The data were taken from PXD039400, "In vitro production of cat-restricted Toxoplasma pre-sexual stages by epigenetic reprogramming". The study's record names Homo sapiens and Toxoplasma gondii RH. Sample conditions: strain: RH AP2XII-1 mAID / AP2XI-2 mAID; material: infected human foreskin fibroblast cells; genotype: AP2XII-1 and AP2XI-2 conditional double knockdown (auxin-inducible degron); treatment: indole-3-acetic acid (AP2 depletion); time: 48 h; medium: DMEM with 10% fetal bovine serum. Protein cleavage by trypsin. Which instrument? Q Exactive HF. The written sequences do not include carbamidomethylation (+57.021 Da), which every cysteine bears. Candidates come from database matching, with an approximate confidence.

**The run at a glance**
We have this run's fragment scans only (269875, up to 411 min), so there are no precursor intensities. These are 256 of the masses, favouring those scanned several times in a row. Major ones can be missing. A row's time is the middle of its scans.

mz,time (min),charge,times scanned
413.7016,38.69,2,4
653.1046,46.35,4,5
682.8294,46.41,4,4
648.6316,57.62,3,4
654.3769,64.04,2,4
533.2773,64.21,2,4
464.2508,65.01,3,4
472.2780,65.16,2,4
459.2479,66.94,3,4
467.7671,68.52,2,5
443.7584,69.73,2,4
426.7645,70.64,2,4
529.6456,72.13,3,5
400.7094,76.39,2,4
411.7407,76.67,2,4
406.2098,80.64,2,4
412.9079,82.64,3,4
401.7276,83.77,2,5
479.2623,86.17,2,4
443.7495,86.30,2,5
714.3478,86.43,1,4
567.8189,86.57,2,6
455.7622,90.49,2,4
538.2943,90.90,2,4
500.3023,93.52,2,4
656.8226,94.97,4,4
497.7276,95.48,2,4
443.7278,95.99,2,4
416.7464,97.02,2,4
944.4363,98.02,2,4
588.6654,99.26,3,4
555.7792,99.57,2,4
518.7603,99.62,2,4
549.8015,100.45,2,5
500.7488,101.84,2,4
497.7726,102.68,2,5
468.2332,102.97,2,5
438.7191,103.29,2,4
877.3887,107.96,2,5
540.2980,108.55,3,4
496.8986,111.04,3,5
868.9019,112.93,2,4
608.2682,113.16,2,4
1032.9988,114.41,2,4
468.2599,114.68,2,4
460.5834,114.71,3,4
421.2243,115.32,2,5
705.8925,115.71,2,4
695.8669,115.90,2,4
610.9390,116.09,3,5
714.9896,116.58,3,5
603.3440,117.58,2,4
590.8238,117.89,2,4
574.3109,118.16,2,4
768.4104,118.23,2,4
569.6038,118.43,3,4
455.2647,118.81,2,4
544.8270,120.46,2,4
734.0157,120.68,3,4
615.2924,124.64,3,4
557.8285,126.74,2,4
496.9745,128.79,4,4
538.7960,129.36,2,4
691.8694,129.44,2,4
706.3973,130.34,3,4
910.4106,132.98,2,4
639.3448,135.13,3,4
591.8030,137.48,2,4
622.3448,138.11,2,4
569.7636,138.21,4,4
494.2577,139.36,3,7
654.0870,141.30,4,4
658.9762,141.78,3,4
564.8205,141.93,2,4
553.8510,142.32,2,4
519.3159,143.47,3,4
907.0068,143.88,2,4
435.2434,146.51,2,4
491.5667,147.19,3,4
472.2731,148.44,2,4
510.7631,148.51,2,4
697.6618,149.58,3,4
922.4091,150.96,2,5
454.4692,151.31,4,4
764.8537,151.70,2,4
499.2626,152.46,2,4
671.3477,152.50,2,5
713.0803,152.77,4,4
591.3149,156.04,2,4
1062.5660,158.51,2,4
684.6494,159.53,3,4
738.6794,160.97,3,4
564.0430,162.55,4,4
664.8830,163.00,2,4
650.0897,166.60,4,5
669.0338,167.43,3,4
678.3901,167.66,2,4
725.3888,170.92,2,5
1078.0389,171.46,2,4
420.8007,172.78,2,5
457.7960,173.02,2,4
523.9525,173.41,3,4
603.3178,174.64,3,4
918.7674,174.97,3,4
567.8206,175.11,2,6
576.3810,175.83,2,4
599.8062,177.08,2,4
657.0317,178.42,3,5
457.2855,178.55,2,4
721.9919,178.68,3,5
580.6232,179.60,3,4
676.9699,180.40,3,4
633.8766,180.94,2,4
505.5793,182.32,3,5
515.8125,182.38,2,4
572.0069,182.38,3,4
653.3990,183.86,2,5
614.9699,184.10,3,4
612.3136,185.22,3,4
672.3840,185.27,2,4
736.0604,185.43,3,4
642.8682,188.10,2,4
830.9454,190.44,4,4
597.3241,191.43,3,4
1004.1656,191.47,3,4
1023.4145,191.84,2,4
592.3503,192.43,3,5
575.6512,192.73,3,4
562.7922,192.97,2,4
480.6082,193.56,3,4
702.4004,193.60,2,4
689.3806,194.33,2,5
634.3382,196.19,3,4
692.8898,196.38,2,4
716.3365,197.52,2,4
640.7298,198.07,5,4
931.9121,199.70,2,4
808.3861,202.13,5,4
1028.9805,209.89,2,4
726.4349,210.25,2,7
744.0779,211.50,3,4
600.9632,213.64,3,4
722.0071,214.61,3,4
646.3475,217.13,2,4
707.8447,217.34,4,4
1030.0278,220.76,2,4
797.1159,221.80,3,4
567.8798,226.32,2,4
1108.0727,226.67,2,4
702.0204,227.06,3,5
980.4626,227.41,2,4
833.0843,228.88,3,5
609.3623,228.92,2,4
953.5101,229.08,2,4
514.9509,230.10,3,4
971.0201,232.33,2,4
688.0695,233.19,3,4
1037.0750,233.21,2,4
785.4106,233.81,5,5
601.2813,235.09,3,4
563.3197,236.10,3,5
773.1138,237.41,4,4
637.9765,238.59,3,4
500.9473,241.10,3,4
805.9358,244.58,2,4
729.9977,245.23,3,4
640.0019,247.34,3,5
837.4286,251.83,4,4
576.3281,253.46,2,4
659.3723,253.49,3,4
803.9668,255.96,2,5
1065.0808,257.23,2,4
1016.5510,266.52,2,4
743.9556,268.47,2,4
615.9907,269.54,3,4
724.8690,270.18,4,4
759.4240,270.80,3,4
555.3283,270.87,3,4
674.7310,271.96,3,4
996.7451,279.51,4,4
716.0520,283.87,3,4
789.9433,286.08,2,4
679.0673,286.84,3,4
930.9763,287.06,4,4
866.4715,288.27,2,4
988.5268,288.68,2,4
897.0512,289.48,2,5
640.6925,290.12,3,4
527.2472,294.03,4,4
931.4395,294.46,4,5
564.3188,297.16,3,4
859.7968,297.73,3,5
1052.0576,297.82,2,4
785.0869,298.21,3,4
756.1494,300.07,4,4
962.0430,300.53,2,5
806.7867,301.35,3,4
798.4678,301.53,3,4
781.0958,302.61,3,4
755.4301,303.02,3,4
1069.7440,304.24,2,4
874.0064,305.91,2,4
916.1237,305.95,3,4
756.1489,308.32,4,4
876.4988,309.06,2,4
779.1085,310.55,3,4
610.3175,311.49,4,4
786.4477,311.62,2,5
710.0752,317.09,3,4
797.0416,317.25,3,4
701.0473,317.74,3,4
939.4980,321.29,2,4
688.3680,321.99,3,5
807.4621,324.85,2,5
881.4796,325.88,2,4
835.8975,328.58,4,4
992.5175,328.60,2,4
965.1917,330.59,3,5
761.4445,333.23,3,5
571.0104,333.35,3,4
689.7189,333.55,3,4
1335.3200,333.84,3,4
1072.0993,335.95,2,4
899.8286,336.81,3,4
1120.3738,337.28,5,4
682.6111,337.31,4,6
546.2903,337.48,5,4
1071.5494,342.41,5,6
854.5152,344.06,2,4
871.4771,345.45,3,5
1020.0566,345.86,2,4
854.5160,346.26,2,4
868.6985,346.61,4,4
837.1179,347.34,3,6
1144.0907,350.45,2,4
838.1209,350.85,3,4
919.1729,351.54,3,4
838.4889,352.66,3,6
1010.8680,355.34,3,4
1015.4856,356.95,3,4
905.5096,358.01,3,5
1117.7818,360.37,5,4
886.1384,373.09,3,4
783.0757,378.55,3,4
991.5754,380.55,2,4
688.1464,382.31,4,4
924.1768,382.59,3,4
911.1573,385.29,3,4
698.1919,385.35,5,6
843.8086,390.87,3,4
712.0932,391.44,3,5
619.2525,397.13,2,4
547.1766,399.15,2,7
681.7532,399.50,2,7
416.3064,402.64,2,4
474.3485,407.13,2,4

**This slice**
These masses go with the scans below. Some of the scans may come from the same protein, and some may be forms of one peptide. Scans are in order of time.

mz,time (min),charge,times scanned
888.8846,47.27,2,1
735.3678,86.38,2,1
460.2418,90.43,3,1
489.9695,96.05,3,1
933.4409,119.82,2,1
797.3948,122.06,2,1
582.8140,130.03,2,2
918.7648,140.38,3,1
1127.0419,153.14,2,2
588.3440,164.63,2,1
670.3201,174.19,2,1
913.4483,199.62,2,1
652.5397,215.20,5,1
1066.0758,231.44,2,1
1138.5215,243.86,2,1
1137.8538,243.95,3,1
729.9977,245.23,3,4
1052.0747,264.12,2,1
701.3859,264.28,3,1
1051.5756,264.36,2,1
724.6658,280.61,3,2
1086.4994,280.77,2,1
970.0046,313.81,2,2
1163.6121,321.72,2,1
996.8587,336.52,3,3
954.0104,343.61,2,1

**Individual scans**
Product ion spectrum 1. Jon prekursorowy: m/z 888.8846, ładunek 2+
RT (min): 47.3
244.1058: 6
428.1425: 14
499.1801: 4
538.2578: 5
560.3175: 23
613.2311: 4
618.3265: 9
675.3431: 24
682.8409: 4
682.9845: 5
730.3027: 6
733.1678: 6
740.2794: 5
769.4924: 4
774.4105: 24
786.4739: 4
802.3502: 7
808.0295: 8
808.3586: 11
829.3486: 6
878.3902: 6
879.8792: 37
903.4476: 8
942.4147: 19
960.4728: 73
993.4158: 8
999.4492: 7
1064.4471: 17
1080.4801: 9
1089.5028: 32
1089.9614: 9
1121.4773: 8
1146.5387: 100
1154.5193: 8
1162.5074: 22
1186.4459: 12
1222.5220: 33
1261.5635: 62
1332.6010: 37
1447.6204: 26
Assigned peaks:
560.3175	y6
675.3431	y7
774.4105	y8
903.4476	y9
960.4728	y10
1089.5028	y11
1146.5387	y12
1261.5635	y13
1332.6010	y14
1447.6204	y15
428.1425	b4-NH3
499.1801	b5-NH3
879.8792	p-H2O++
Match: QSNDADGEGEVDTGVAGR
Confidence: 99%
From: Transmembrane protein (TGVEG_236890, B9PVY2, Toxoplasma gondii)

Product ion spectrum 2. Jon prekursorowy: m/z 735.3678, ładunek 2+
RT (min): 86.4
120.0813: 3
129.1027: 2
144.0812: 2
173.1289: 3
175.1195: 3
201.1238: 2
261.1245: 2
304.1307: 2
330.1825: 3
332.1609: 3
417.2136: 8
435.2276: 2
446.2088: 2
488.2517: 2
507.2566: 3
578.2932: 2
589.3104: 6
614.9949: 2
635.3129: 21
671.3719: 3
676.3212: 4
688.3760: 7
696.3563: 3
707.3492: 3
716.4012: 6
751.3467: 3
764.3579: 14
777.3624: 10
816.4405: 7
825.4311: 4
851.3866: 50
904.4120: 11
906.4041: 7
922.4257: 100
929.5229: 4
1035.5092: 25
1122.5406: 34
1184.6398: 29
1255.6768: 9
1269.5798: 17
Assigned peaks:
175.1195	y1
507.2566	y5
578.2932	y6
635.3129	y7
764.3579	y8
851.3866	y9
922.4257	y10
1035.5092	y11
1122.5406	y12
201.1238	b2
435.2276	b4
332.1609	y3-NH3
904.4120	y10-H2O
330.1825	b3-H2O
417.2136	b4-H2O
688.3760	b7-H2O
173.1289	a2
120.0813	F immonium
Match: LSFSIASEGASASSR
Confidence: 99%
From: Transmembrane protein (TGRH88_034830, A0A7J6K6Q6, Toxoplasma gondii)

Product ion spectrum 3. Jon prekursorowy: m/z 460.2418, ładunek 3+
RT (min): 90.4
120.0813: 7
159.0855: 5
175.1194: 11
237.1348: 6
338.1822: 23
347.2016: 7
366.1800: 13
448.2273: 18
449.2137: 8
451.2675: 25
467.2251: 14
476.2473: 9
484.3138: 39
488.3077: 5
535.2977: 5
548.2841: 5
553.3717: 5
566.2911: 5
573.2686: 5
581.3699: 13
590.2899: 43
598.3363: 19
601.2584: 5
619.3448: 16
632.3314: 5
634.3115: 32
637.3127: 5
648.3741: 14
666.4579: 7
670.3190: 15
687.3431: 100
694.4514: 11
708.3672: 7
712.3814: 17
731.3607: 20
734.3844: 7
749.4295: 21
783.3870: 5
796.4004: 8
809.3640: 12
Assigned peaks:
175.1194	y1
338.1822	y2
451.2675	y3
598.3363	y4
712.3814	y5
237.1348	b2
366.1800	b3
467.2251	b4
566.2911	b5
796.4004	y6-NH3
449.2137	b4-H2O
548.2841	b5-H2O
120.0813	F immonium
Match: VHETVTNFLYR
Confidence: 99%
From: Transmembrane protein (TGVEG_236890, B9PVY2, Toxoplasma gondii)
Looks chimeric with: KIEIPLPNETAR, 3+, precursor 460.93. Ions: y3 347.2016, y4 476.2473, b4 484.3138, b5 581.3699, y5 590.2899, y6 687.3431, b6 694.4514

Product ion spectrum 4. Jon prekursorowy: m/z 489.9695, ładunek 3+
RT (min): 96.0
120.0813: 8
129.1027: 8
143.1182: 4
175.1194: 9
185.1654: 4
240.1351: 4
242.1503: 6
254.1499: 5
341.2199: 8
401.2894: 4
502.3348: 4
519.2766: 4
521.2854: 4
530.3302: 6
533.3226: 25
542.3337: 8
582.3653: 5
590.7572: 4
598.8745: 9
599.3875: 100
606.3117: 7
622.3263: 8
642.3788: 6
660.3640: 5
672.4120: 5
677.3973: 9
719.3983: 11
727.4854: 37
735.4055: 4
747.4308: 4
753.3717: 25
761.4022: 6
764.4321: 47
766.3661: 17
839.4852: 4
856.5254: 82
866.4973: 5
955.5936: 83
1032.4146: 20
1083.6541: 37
Assigned peaks:
175.1194	y1
401.2894	y3
502.3348	y4
599.3875	y5
727.4854	y6
856.5254	y7
955.5936	y8
1083.6541	y9
542.3337	y9++
598.8745	y10++
582.3653	y5-NH3
533.3226	y9-H2O++
254.1499	b3-H2O
242.1503	IQ internal
341.2199	VIQ internal
Match: ATVIQVEKPTLLR
Confidence: 99%
From: Transmembrane protein (TGRH88_034830, A0A7J6K6Q6, Toxoplasma gondii)

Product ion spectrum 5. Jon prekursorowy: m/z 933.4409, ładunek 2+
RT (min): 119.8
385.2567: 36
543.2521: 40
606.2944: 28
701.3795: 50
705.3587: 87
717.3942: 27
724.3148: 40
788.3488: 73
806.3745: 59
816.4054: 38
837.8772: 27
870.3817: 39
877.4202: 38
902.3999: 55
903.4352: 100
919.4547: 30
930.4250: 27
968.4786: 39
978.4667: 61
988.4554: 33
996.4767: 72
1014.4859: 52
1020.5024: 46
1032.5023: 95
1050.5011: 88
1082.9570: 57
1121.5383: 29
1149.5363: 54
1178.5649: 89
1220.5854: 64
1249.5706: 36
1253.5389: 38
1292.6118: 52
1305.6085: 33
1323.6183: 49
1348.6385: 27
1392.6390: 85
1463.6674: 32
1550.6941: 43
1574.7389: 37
Assigned peaks:
606.2944	y5
806.3745	y7
919.4547	y8
1020.5024	y9
1149.5363	y10
1220.5854	y11
1392.6390	y13
1463.6674	y14
1550.6941	y15
788.3488	y7-H2O
Match: TTLSAGDAETLAELCGEK
Confidence: 90%
From: Transmembrane protein (TGRH88_034830, A0A7J6K6Q6, Toxoplasma gondii)

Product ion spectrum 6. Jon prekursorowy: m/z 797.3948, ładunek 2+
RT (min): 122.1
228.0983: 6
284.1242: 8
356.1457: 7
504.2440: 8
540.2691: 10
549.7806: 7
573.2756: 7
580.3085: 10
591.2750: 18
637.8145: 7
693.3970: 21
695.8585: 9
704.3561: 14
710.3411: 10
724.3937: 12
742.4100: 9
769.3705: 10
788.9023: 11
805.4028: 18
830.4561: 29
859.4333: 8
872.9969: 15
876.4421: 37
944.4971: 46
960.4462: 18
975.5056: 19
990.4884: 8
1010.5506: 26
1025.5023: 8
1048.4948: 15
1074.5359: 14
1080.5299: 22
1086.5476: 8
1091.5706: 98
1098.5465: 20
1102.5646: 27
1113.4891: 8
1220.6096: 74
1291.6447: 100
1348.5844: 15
Assigned peaks:
580.3085	y4
693.3970	y5
830.4561	y6
944.4971	y7
1091.5706	y8
1220.6096	y9
1291.6447	y10
695.8585	y11++
1074.5359	y8-NH3
637.8145	y10-NH3++
284.1242	b3-H2O
Match: DSVAEFNHLELYR at M+1
Confidence: 99%
From: Transmembrane protein (TGRH88_034830, A0A7J6K6Q6, Toxoplasma gondii)

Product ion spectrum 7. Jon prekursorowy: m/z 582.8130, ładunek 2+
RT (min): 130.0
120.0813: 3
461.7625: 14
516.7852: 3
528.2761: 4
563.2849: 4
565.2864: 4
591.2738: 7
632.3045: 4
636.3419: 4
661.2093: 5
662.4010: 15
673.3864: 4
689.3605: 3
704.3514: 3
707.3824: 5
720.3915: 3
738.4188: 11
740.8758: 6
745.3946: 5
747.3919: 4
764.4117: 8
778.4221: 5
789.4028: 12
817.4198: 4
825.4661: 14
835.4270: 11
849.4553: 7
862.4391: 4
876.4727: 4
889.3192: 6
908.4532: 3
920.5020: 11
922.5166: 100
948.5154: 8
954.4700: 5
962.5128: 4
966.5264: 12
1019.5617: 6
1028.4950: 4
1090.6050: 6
Assigned peaks:
662.4010	y6
825.4661	y7
922.5166	y8
461.7625	y8++
120.0813	F immonium
Match: GGQPYGFGILR
Confidence: 90%
From: Transmembrane protein (TGRH88_034830, A0A7J6K6Q6, Toxoplasma gondii)

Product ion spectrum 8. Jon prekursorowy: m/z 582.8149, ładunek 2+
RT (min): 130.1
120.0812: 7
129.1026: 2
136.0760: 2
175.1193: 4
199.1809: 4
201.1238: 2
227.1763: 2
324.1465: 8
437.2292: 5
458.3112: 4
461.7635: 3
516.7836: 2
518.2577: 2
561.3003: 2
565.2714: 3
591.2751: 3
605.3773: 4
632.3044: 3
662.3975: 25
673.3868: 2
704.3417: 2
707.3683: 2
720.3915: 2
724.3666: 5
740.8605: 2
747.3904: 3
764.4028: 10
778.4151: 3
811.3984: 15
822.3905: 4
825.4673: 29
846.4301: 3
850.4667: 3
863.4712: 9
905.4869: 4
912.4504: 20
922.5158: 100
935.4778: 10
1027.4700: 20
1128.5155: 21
The same precursor as scan 7 and at about the same time. Shared peaks include scan 7's y6, y7, y8 and y8++.
Assigned peaks:
175.1193	y1
458.3112	y4
605.3773	y5
662.3975	y6
825.4673	y7
922.5158	y8
461.7635	y8++
905.4869	y8-NH3
199.1809	IL-CO internal
227.1763	IL internal
120.0812	F immonium
136.0760	Y immonium
Match: GGQPYGFGILR
Confidence: 99%
From: Transmembrane protein (TGRH88_034830, A0A7J6K6Q6, Toxoplasma gondii)

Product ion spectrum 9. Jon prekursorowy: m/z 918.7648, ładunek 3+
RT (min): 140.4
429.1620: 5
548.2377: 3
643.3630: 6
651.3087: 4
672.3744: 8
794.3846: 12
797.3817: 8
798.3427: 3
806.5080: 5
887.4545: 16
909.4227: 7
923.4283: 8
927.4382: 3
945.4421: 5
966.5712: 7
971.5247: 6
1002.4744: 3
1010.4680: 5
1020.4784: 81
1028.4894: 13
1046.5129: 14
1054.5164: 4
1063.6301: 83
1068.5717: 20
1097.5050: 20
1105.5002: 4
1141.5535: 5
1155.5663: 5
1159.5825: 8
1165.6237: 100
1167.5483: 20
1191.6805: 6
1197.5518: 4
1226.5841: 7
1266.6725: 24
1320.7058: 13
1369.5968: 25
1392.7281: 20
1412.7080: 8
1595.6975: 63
Assigned peaks:
794.3846	y6
923.4283	y7
1020.4784	y8
1167.5483	y9
1369.5968	y11
1595.6975	y13
798.3427	y13++
945.4421	b9
1046.5129	b10
1159.5825	b11
1002.4744	y8-H2O
927.4382	b9-H2O
1028.4894	b10-H2O
1141.5535	b11-H2O
429.1620	PESD internal
Match: EDEKGTATLTIPESDFPESEQQFR
Confidence: 90%
From: SAG-related sequence SRS40D (TGRH88_044420, A0A7J6K1T8, Toxoplasma gondii)
Looks chimeric with: DGPNALTPPPTTPEWIK, 2+, precursor 917.48. Ions: y5 672.3744, y8 971.5247, y9 1068.5717, y10 1165.6237, y11 1266.6725

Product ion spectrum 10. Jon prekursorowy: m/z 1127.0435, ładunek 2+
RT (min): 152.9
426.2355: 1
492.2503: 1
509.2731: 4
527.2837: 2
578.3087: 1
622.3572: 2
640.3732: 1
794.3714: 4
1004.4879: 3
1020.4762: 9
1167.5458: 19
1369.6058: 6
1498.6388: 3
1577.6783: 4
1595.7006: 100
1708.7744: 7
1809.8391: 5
Compared with scan 9, the neutral mass is about 501.20 Da lighter. Shared peaks include scan 9's y6, y8, y9, y11 and y13.
Assigned peaks:
578.3087	y4
794.3714	y6
1020.4762	y8
1167.5458	y9
1369.6058	y11
1498.6388	y12
1595.7006	y13
1708.7744	y14
1809.8391	y15
1577.6783	y13-H2O
426.2355	b5-H2O
527.2837	b6-H2O
640.3732	b7-H2O
Match: GTATLTIPESDFPESEQQFR
Confidence: 90%
From: SAG-related sequence SRS40D (TGRH88_044420, A0A7J6K1T8, Toxoplasma gondii)

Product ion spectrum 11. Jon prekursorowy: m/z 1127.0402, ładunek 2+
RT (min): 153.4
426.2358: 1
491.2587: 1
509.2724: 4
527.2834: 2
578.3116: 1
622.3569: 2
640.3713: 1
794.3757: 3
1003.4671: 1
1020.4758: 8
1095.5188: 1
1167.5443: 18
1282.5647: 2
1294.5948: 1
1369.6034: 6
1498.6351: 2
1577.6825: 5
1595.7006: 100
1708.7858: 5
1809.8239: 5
The same precursor as scan 10. The peaks in common include scan 10's y6, y8, y9, y11, y12, y13, y14 and y15.
Assigned peaks:
578.3116	y4
794.3757	y6
1020.4758	y8
1167.5443	y9
1282.5647	y10
1369.6034	y11
1498.6351	y12
1595.7006	y13
1708.7858	y14
1809.8239	y15
1577.6825	y13-H2O
426.2358	b5-H2O
527.2834	b6-H2O
640.3713	b7-H2O
Match: GTATLTIPESDFPESEQQFR
Confidence: 99%
From: SAG-related sequence SRS40D (TGRH88_044420, A0A7J6K1T8, Toxoplasma gondii)

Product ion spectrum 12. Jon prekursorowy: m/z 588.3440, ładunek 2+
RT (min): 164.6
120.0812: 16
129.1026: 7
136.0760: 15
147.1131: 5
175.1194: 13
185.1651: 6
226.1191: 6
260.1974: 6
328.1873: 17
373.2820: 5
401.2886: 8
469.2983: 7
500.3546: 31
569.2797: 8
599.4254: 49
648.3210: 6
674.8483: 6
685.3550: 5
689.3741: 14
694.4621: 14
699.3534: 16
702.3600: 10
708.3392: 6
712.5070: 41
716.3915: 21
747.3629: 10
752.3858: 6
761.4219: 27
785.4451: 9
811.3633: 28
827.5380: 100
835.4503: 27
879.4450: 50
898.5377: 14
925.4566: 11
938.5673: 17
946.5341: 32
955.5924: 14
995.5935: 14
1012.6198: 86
Assigned peaks:
175.1194	y1
401.2886	y3
500.3546	y4
599.4254	y5
712.5070	y6
827.5380	y7
955.5924	y8
1012.6198	y9
938.5673	y8-NH3
469.2983	y8-H2O++
995.5935	y9-NH3
328.1873	DLV internal
136.0760	Y immonium
Match: YGQDLVVLLR
Confidence: 99%
From: Transmembrane protein (TGRH88_034830, A0A7J6K6Q6, Toxoplasma gondii)

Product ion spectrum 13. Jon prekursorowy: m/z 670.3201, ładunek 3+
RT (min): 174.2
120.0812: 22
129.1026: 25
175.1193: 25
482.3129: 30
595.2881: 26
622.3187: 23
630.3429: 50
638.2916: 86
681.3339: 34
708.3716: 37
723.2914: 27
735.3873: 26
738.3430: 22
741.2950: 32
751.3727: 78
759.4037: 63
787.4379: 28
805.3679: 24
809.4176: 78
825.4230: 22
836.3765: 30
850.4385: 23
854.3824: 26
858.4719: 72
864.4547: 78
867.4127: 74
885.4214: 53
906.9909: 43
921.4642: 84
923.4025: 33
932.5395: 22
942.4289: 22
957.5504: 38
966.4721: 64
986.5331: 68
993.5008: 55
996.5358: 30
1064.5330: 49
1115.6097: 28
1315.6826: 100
Assigned peaks:
622.3187	y5
864.4547	y7
921.4642	y8
741.2950	b6
854.3824	b7
129.1026	y1-H2O
723.2914	b6-H2O
836.3765	b7-H2O
923.4025	b8-H2O
120.0812	F immonium
Match: HMQQESISFGELDFVNK
Confidence: 90%
From: Transmembrane protein (TGRH88_034830, A0A7J6K6Q6, Toxoplasma gondii)
Looks chimeric with: EFAELLGFSGDR, 2+, precursor 670.83. Ions: y1 175.1193, y6 638.2916, y7 751.3727, y9 993.5008, y10 1064.5330

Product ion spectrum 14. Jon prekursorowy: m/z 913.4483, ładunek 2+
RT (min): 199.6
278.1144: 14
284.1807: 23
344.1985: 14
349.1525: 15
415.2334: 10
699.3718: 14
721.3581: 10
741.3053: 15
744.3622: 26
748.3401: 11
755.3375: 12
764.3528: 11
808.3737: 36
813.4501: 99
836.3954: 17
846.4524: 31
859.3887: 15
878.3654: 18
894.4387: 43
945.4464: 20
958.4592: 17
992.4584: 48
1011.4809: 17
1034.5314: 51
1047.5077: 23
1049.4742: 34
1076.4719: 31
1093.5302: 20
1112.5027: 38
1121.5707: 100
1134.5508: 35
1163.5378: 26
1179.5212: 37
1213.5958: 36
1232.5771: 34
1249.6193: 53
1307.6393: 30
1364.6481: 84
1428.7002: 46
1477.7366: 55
Assigned peaks:
846.4524	y6
1034.5314	y8
1121.5707	y9
1249.6193	y10
1364.6481	y11
1477.7366	y12
278.1144	b2
349.1525	b3
Match: YNALDQSSTFYLTFR
Confidence: 99%
From: Transmembrane protein (TGRH88_034830, A0A7J6K6Q6, Toxoplasma gondii)

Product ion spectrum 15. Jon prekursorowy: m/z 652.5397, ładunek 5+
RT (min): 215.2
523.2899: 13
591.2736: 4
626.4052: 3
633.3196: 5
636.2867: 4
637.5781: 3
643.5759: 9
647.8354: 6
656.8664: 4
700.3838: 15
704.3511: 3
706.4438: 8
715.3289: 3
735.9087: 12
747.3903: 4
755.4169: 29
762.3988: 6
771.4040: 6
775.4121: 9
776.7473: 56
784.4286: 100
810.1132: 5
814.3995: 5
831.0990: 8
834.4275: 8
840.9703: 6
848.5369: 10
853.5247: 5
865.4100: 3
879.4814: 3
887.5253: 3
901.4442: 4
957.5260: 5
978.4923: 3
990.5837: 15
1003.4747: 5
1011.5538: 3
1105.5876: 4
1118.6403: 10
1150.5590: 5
Assigned peaks:
626.4052	y5
853.5247	y7
990.5837	y8
1118.6403	y9
656.8664	y11++
700.3838	y12++
735.9087	y13++
784.4286	y14++
523.2899	y14+++
840.9703	y15++
775.4121	y14-H2O++
Match: GEEGVEMTLDKEFLLPASGHQHVQLQIPR
Confidence: 90%
From: Transmembrane protein (TGRH88_034830, A0A7J6K6Q6, Toxoplasma gondii)

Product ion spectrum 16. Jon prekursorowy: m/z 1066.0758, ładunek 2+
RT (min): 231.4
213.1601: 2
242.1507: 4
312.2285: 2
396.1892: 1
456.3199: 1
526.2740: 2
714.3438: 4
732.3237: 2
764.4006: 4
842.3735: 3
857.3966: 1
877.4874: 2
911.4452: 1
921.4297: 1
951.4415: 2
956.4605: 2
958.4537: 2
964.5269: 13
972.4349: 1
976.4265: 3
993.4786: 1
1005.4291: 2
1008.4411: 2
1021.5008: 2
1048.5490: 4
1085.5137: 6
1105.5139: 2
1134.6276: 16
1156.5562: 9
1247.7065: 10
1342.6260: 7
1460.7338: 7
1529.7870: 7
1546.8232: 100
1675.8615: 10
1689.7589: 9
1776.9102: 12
Assigned peaks:
764.4006	y6
877.4874	y7
964.5269	y8
1134.6276	y10
1247.7065	y11
1546.8232	y14
1675.8615	y15
1776.9102	y16
242.1507	b2
1529.7870	y14-NH3
Match: LQITEPSDIAVSLYQANLR
Confidence: 99%
From: Transmembrane protein (TGRH88_034830, A0A7J6K6Q6, Toxoplasma gondii)
Looks chimeric with: AAAPEGGMTWAELESTTMFK, 2+, precursor 1064.49. Ions: y6 714.3438, y9 1085.5137, y10 1156.5562, y11 1342.6260

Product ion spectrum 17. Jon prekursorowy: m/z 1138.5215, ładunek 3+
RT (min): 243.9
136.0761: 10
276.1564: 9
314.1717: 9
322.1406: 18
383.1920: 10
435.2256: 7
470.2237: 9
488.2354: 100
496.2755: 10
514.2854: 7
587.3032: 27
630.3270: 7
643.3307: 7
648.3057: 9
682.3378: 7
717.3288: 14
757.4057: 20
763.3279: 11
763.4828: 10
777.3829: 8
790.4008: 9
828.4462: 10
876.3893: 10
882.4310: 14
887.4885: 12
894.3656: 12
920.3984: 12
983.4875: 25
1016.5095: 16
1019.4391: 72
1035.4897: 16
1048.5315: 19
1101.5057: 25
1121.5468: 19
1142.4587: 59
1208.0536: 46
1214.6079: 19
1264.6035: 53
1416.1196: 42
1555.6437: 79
Assigned peaks:
648.3057	y6
763.3279	y7
1142.4587	y10
1555.6437	y14
920.3984	y16++
1019.4391	y18++
1208.0536	y21++
322.1406	b3
435.2256	b4
136.0761	Y immonium
Match: SAYLFGDSGVTLYPTHFANLDSYEDASDAER at M+2
Confidence: 90%
From: Transmembrane protein (TGRH88_034830, A0A7J6K6Q6, Toxoplasma gondii)

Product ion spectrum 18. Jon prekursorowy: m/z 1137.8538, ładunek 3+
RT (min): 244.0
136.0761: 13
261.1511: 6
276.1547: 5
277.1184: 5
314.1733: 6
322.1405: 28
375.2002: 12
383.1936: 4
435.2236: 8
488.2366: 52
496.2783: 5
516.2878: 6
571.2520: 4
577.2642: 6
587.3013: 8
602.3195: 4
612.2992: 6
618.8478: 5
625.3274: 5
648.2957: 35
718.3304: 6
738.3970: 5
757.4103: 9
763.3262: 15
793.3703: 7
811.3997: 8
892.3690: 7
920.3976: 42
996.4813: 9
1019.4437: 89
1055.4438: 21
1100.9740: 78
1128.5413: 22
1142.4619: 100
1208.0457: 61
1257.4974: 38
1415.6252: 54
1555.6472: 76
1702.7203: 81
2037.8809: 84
Assigned peaks:
375.2002	y3
577.2642	y5
648.2957	y6
763.3262	y7
892.3690	y8
1055.4438	y9
1142.4619	y10
1257.4974	y11
1555.6472	y14
1702.7203	y15
920.3976	y16++
2037.8809	y18
1019.4437	y18++
1100.9740	y19++
1208.0457	y21++
1415.6252	y26++
322.1405	b3
435.2236	b4
136.0761	Y immonium
Match: SAYLFGDSGVTLYPTHFANLDSYEDASDAER
Confidence: 99%
From: Transmembrane protein (TGRH88_034830, A0A7J6K6Q6, Toxoplasma gondii)

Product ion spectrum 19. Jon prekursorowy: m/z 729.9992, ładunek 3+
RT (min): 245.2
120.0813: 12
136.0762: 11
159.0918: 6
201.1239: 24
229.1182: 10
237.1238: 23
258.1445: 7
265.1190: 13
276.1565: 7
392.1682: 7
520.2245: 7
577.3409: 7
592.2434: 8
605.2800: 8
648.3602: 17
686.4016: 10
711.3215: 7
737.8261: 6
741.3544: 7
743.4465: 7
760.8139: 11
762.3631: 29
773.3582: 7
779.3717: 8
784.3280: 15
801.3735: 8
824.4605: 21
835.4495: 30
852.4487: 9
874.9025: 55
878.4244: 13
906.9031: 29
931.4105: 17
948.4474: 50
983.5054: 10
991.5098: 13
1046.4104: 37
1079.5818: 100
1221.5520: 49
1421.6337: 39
Assigned peaks:
276.1565	y2
520.2245	y4
762.3631	y6
948.4474	y7
1221.5520	y9
1421.6337	y11
711.3215	y11++
906.9031	y14++
229.1182	b2
258.1445	y2-H2O
931.4105	y7-NH3
874.9025	y14-CH4SO++
201.1239	a2
592.2434	PM(+15.99)FAE internal
120.0813	F immonium
159.0918	W immonium
Match: DIFPM(+15.99)FAESWWNKEDEK
Confidence: 99%
From: SAG-related sequence SRS40D (TGRH88_044420, A0A7J6K1T8, Toxoplasma gondii)

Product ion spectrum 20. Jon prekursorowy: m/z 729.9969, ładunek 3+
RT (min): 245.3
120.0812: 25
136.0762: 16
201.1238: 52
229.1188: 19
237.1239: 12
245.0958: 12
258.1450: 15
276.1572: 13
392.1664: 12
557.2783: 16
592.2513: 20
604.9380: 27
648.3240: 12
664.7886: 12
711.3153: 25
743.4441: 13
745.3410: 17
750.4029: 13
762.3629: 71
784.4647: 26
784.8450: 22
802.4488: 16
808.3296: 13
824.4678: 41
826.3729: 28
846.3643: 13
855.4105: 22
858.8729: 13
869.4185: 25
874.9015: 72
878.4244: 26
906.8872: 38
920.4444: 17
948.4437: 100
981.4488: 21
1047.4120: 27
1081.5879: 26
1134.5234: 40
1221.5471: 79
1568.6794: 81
Same precursor as scan 19 and at about the same time. Shared peaks include that scan's b2, y2, y6, y7, y9, y11++ and y14++.
Assigned peaks:
276.1572	y2
648.3240	y5
762.3629	y6
948.4437	y7
1134.5234	y8
1221.5471	y9
711.3153	y11++
1568.6794	y12
784.8450	y12++
906.8872	y14++
604.9380	y14+++
229.1188	b2
258.1450	y2-H2O
745.3410	y6-NH3
874.9015	y14-CH4SO++
826.3729	b13-NH3++
201.1238	a2
245.0958	PM(+15.99) internal
392.1664	FPM(+15.99) internal
120.0812	F immonium
Match: DIFPM(+15.99)FAESWWNKEDEK
Confidence: 99%
From: SAG-related sequence SRS40D (TGRH88_044420, A0A7J6K1T8, Toxoplasma gondii)

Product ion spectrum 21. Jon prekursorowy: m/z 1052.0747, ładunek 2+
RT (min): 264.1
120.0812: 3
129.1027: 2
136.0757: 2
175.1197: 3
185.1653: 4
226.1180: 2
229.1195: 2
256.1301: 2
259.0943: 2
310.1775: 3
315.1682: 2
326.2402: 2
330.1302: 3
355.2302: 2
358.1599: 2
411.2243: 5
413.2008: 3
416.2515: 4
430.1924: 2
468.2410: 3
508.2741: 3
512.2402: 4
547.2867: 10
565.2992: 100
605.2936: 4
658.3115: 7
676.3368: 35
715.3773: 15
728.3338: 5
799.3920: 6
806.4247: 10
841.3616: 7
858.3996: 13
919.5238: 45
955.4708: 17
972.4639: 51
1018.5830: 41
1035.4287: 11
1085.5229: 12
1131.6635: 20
Assigned peaks:
310.1775	y2
411.2243	y3
468.2410	y4
565.2992	y5
806.4247	y7
919.5238	y8
1018.5830	y9
1131.6635	y10
858.3996	b8
129.1027	y1-H2O
547.2867	y5-H2O
676.3368	y6-NH3
841.3616	b8-NH3
185.1653	a2
226.1180	QP internal
229.1195	VE internal
256.1301	PGT internal
259.0943	EE internal
315.1682	SNL internal
330.1302	EEA internal
358.1599	VEE internal
430.1924	DSNL internal
136.0757	Y immonium
Match: LVEEADSNLLVLLQPGTYK at M+1
Confidence: 50%
Close rivals: LVEEADSN(+0.98)LLVLLQPGTYK (confidence 45%)
Deamidation and a 13C precursor both add about 1 Da.
From: Transmembrane protein (TGRH88_034830, A0A7J6K6Q6, Toxoplasma gondii)

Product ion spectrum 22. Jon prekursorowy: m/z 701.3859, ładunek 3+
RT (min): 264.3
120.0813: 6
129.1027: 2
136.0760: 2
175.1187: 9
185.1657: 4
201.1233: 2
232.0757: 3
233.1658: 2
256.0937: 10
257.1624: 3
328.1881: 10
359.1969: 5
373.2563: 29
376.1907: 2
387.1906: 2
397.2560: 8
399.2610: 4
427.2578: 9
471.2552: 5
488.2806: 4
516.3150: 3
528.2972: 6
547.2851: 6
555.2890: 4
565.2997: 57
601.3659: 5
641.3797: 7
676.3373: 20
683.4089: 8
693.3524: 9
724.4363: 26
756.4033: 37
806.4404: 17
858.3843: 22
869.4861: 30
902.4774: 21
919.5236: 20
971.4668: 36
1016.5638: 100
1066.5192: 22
Assigned peaks:
565.2997	y5
693.3524	y6
806.4404	y7
919.5236	y8
858.3843	b8
971.4668	b9
129.1027	y1-H2O
547.2851	y5-H2O
185.1657	a2
136.0760	Y immonium
Match: LVEEADSNLLVLLQPGTYK
Confidence: 90%
From: Transmembrane protein (TGRH88_034830, A0A7J6K6Q6, Toxoplasma gondii)
Looks chimeric with: DTGIFLDLMHLK, 2+, precursor 701.88. Ions: y3 397.2560, y4 528.2972, y5 641.3797, y6 756.4033, y7 869.4861, y8 1016.5638

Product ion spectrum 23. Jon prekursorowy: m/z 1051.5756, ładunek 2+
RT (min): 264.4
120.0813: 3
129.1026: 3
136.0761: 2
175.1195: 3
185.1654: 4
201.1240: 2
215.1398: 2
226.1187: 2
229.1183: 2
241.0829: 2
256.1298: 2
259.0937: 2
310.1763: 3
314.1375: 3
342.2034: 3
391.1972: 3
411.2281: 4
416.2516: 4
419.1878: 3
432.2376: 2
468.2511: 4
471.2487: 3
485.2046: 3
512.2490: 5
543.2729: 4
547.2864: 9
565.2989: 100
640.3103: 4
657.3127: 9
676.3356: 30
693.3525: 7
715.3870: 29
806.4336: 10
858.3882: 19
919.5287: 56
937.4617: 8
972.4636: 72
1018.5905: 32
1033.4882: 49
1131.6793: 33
The same neutral mass as scan 22, at another charge and at about the same time. Recurring here: that scan's b8, y5, y6, y7 and y8.
Assigned peaks:
310.1763	y2
411.2281	y3
468.2511	y4
565.2989	y5
693.3525	y6
806.4336	y7
919.5287	y8
1018.5905	y9
1131.6793	y10
342.2034	b3
471.2487	b4
657.3127	b6
858.3882	b8
129.1026	y1-H2O
547.2864	y5-H2O
676.3356	y6-NH3
185.1654	a2
201.1240	VE-CO internal
226.1187	QP internal
229.1183	VE internal
241.0829	EE-H2O internal
256.1298	PGT internal
259.0937	EE internal
136.0761	Y immonium
Match: LVEEADSNLLVLLQPGTYK
Confidence: 99%
From: Transmembrane protein (TGRH88_034830, A0A7J6K6Q6, Toxoplasma gondii)

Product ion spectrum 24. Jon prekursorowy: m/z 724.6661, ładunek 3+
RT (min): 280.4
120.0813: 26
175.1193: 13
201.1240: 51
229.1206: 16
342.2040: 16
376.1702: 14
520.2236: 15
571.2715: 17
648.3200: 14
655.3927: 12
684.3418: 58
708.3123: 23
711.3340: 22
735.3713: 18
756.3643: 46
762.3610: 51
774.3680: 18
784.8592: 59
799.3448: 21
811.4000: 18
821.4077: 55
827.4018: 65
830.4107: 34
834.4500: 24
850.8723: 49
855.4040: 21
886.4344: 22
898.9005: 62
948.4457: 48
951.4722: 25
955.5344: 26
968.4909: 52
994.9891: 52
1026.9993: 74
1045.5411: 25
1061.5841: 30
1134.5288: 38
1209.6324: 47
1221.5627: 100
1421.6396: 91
Compared with scan 20, this peptide measures about 15.99 Da lighter. Shared peaks include that scan's b2, y5, y6, y7, y8, y9 and y12++. Shifted by that mass, divided by the ion's charge: that scan's y14++ to 898.9005.
Assigned peaks:
520.2236	y4
648.3200	y5
762.3610	y6
948.4457	y7
1134.5288	y8
1221.5627	y9
1421.6396	y11
711.3340	y11++
784.8592	y12++
898.9005	y14++
229.1206	b2
201.1240	a2
376.1702	FPM internal
120.0813	F immonium
Match: DIFPMFAESWWNKEDEK
Confidence: 99%
From: SAG-related sequence SRS40D (TGRH88_044420, A0A7J6K1T8, Toxoplasma gondii)

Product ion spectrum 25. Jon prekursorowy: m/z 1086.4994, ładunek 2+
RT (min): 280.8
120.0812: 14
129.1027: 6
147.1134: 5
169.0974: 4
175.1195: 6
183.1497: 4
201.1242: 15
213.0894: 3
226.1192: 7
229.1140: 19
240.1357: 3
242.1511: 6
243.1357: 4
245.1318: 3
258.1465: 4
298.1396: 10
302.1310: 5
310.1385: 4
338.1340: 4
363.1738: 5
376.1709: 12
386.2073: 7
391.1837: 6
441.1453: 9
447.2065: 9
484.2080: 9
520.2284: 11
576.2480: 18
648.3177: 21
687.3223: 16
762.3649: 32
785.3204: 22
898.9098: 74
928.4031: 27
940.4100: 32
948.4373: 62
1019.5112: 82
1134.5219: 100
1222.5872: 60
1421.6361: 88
Same neutral mass as scan 24, in a different charge state and at about the same time. Recurring here: scan 24's b2, y4, y5, y6, y7, y8, y11 and y14++.
Assigned peaks:
147.1134	y1
391.1837	y3
520.2284	y4
648.3177	y5
762.3649	y6
948.4373	y7
1134.5219	y8
1421.6361	y11
898.9098	y14++
229.1140	b2
129.1027	y1-H2O
258.1465	y2-H2O
940.4100	b15-NH3++
201.1242	a2
376.1709	FPM internal
447.2065	PMFA internal
576.2480	PMFAE internal
120.0812	F immonium
Match: DIFPMFAESWWNKEDEK
Confidence: 99%
From: SAG-related sequence SRS40D (TGRH88_044420, A0A7J6K1T8, Toxoplasma gondii)

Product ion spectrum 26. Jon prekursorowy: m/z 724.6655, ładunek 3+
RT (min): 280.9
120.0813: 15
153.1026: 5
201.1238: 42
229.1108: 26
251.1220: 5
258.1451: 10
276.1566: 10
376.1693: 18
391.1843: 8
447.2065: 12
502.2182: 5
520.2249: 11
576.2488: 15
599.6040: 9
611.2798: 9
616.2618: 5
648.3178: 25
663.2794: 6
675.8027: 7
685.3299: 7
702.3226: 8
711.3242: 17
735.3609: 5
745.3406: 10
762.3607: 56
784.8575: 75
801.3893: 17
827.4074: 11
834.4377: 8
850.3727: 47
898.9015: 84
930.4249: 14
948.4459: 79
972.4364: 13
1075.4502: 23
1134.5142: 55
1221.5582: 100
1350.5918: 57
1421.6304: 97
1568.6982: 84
Same precursor as scan 24. Shared peaks include scan 24's y6, y7, y8, y9, y11, y11++, y12++ and y14++.
Assigned peaks:
276.1566	y2
391.1843	y3
520.2249	y4
648.3178	y5
762.3607	y6
948.4459	y7
1134.5142	y8
1221.5582	y9
611.2798	y9++
1350.5918	y10
675.8027	y10++
1421.6304	y11
711.3242	y11++
1568.6982	y12
784.8575	y12++
850.3727	y13++
898.9015	y14++
599.6040	y14+++
972.4364	y15++
258.1451	y2-H2O
502.2182	y4-H2O
745.3406	y6-NH3
930.4249	y7-H2O
702.3226	y11-H2O++
201.1238	a2
376.1693	FPM internal
447.2065	PMFA internal
576.2488	PMFAE internal
663.2794	PMFAES internal
120.0813	F immonium
Match: DIFPMFAESWWNKEDEK
Confidence: 99%
From: SAG-related sequence SRS40D (TGRH88_044420, A0A7J6K1T8, Toxoplasma gondii)

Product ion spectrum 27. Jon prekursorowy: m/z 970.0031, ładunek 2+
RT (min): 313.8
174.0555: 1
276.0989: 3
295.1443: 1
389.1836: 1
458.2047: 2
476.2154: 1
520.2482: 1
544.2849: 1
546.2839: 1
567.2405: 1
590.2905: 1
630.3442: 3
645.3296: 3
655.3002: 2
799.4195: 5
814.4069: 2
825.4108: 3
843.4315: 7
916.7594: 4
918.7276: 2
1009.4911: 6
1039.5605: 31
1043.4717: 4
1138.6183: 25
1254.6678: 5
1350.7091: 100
Assigned peaks:
843.4315	y7
1039.5605	y9
1138.6183	y10
1350.7091	y12
276.0989	b2
389.1836	b3
476.2154	b4
458.2047	b4-H2O
Match: GW(+31.99)LSLPDVPVFSTSVFR
Confidence: 40%
From: Transmembrane protein (TGRH88_034830, A0A7J6K6Q6, Toxoplasma gondii), if the peptide is right

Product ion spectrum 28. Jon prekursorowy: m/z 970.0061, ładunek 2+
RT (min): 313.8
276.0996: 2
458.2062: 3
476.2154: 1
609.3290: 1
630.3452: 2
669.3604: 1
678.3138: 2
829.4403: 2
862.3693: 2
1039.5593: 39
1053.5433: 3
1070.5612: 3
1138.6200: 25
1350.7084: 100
Assigned peaks:
609.3290	y5
1039.5593	y9
1138.6200	y10
1350.7084	y12
276.0996	b2
476.2154	b4
458.2062	b4-H2O
Match: GW(+31.99)LSLPDVPVFSTSVFR
Confidence: 40%
From: Transmembrane protein (TGRH88_034830, A0A7J6K6Q6, Toxoplasma gondii), if the peptide is right

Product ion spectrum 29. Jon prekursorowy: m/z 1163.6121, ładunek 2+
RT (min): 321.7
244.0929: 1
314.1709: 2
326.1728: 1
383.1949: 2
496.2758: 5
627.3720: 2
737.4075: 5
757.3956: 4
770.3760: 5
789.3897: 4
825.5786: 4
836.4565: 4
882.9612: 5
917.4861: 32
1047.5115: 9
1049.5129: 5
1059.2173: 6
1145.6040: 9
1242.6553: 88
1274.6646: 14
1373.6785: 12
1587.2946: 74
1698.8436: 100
Assigned peaks:
917.4861	y8
1145.6040	y10
1242.6553	y11
1373.6785	y12
1698.8436	y15
314.1709	b3
627.3720	b6
496.2758	b5-H2O
326.1728	LPD internal
Match: AELLSLPDLMPVEPPLSSFNR at M+1
Confidence: 90%
From: Transmembrane protein (TGRH88_034830, A0A7J6K6Q6, Toxoplasma gondii)

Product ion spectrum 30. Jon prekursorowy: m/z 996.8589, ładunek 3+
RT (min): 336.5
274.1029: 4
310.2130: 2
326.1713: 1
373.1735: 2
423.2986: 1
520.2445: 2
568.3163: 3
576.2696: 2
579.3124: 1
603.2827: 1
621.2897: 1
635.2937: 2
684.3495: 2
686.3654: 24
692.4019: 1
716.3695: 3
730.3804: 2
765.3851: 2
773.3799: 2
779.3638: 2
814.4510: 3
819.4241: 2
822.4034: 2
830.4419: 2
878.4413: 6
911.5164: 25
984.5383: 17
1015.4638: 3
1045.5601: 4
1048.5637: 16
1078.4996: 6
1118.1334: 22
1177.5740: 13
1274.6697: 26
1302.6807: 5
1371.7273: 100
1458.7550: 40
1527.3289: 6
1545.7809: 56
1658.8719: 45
Assigned peaks:
568.3163	y4
814.4510	y6
911.5164	y7
1048.5637	y8
1274.6697	y10
1371.7273	y11
686.3654	y11++
1458.7550	y12
1545.7809	y13
1658.8719	y14
984.5383	y17++
274.1029	b3
373.1735	b4
520.2445	b5
621.2897	b6
603.2827	b6-H2O
716.3695	b7-H2O
773.3799	b8-H2O
310.2130	PLV internal
423.2986	PLVL internal
Match: SGEVFTLGETPLVLSSPPEHPFVFVFR
Confidence: 99%
From: Transmembrane protein (TGRH88_034830, A0A7J6K6Q6, Toxoplasma gondii)

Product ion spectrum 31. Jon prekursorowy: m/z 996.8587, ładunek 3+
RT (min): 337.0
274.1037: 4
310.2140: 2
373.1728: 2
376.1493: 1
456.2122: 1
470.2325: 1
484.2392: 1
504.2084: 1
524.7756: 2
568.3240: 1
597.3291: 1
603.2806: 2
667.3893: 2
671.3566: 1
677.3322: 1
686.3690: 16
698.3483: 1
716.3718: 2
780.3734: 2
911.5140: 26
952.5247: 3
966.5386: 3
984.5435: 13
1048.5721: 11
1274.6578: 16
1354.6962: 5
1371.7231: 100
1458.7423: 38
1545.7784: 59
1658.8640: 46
The same precursor as scan 30. Shared peaks include that scan's y8, y10, y11, y11++, y12, y13, y14 and y17++.
Assigned peaks:
568.3240	y4
667.3893	y5
911.5140	y7
1048.5721	y8
1274.6578	y10
1371.7231	y11
686.3690	y11++
1458.7423	y12
1545.7784	y13
1658.8640	y14
984.5435	y17++
274.1037	b3
373.1728	b4
1354.6962	y11-NH3
603.2806	b6-H2O
716.3718	b7-H2O
310.2140	PLV internal
Match: SGEVFTLGETPLVLSSPPEHPFVFVFR
Confidence: 90%
From: Transmembrane protein (TGRH88_034830, A0A7J6K6Q6, Toxoplasma gondii)

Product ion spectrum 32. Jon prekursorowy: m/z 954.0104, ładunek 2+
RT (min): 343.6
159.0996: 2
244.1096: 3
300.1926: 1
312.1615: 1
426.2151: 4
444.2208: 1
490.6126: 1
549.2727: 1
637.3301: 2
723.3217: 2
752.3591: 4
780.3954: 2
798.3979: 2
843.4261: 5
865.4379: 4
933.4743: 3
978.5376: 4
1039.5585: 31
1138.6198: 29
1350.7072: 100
Assigned peaks:
843.4261	y7
1039.5585	y9
1138.6198	y10
1350.7072	y12
244.1096	b2
444.2208	b4
426.2151	b4-H2O
Match: GWLSLPDVPVFSTSVFR
Confidence: 90%
From: Transmembrane protein (TGRH88_034830, A0A7J6K6Q6, Toxoplasma gondii)

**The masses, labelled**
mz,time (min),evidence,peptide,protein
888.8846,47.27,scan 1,QSNDADGEGEVDTGVAGR,Transmembrane protein (B9PVY2)
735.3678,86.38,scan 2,LSFSIASEGASASSR,Transmembrane protein (A0A7J6K6Q6)
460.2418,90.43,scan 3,VHETVTNFLYR,Transmembrane protein (B9PVY2)
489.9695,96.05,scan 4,ATVIQVEKPTLLR,Transmembrane protein (A0A7J6K6Q6)
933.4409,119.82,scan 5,TTLSAGDAETLAELCGEK,Transmembrane protein (A0A7J6K6Q6)
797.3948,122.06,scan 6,DSVAEFNHLELYR at M+1,Transmembrane protein (A0A7J6K6Q6)
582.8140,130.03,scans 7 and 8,GGQPYGFGILR,Transmembrane protein (A0A7J6K6Q6)
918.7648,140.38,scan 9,EDEKGTATLTIPESDFPESEQQFR,SAG-related sequence SRS40D (A0A7J6K1T8)
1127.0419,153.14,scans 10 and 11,GTATLTIPESDFPESEQQFR,SAG-related sequence SRS40D (A0A7J6K1T8)
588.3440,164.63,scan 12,YGQDLVVLLR,Transmembrane protein (A0A7J6K6Q6)
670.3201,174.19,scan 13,HMQQESISFGELDFVNK,Transmembrane protein (A0A7J6K6Q6)
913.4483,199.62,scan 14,YNALDQSSTFYLTFR,Transmembrane protein (A0A7J6K6Q6)
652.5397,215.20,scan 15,GEEGVEMTLDKEFLLPASGHQHVQLQIPR,Transmembrane protein (A0A7J6K6Q6)
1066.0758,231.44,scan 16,LQITEPSDIAVSLYQANLR,Transmembrane protein (A0A7J6K6Q6)
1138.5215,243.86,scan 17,SAYLFGDSGVTLYPTHFANLDSYEDASDAER at M+2,Transmembrane protein (A0A7J6K6Q6)
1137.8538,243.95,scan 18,SAYLFGDSGVTLYPTHFANLDSYEDASDAER,Transmembrane protein (A0A7J6K6Q6)
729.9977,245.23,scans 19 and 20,DIFPM(+15.99)FAESWWNKEDEK,SAG-related sequence SRS40D (A0A7J6K1T8)
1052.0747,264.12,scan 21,LVEEADSNLLVLLQPGTYK at M+1 (uncertain),Transmembrane protein (A0A7J6K6Q6)
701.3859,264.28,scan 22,LVEEADSNLLVLLQPGTYK,Transmembrane protein (A0A7J6K6Q6)
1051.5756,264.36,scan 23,LVEEADSNLLVLLQPGTYK,Transmembrane protein (A0A7J6K6Q6)
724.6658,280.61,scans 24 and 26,DIFPMFAESWWNKEDEK,SAG-related sequence SRS40D (A0A7J6K1T8)
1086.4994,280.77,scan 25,DIFPMFAESWWNKEDEK,SAG-related sequence SRS40D (A0A7J6K1T8)
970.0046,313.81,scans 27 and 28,GW(+31.99)LSLPDVPVFSTSVFR (only a guess),"Transmembrane protein (A0A7J6K6Q6), if the peptide is right"
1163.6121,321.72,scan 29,AELLSLPDLMPVEPPLSSFNR at M+1,Transmembrane protein (A0A7J6K6Q6)
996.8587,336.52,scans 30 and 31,SGEVFTLGETPLVLSSPPEHPFVFVFR,Transmembrane protein (A0A7J6K6Q6)
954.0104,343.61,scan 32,GWLSLPDVPVFSTSVFR,Transmembrane protein (A0A7J6K6Q6)

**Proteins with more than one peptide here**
- Scans 1 and 3: 2 peptides of Transmembrane protein (TGVEG_236890, B9PVY2, Toxoplasma gondii). These scans cover residues 71-88 and 176-186 of its 218 residues.
- Scans 2, 4, 5, 6, 7, 8, 12, 13, 14, 15, 16, 17, 18, 21, 22, 23, 29, 30, 31 and 32: 15 peptides of Transmembrane protein (TGRH88_034830, A0A7J6K6Q6, Toxoplasma gondii). These scans cover residues 186-200, 213-225, 353-379, 566-584, 587-604, 856-884, 1126-1146, 1148-1164, 1211-1223, 1289-1307, 1607-1621, 1745-1761, 1837-1846, 1867-1897 and 1933-1943 of its 2209 residues. Scans 27 and 28 may belong here too.
- Scans 9, 10, 11, 19, 20, 24, 25 and 26: 3 peptides of SAG-related sequence SRS40D (TGRH88_044420, A0A7J6K1T8, Toxoplasma gondii). These scans cover residues 278-314 of its 384 residues.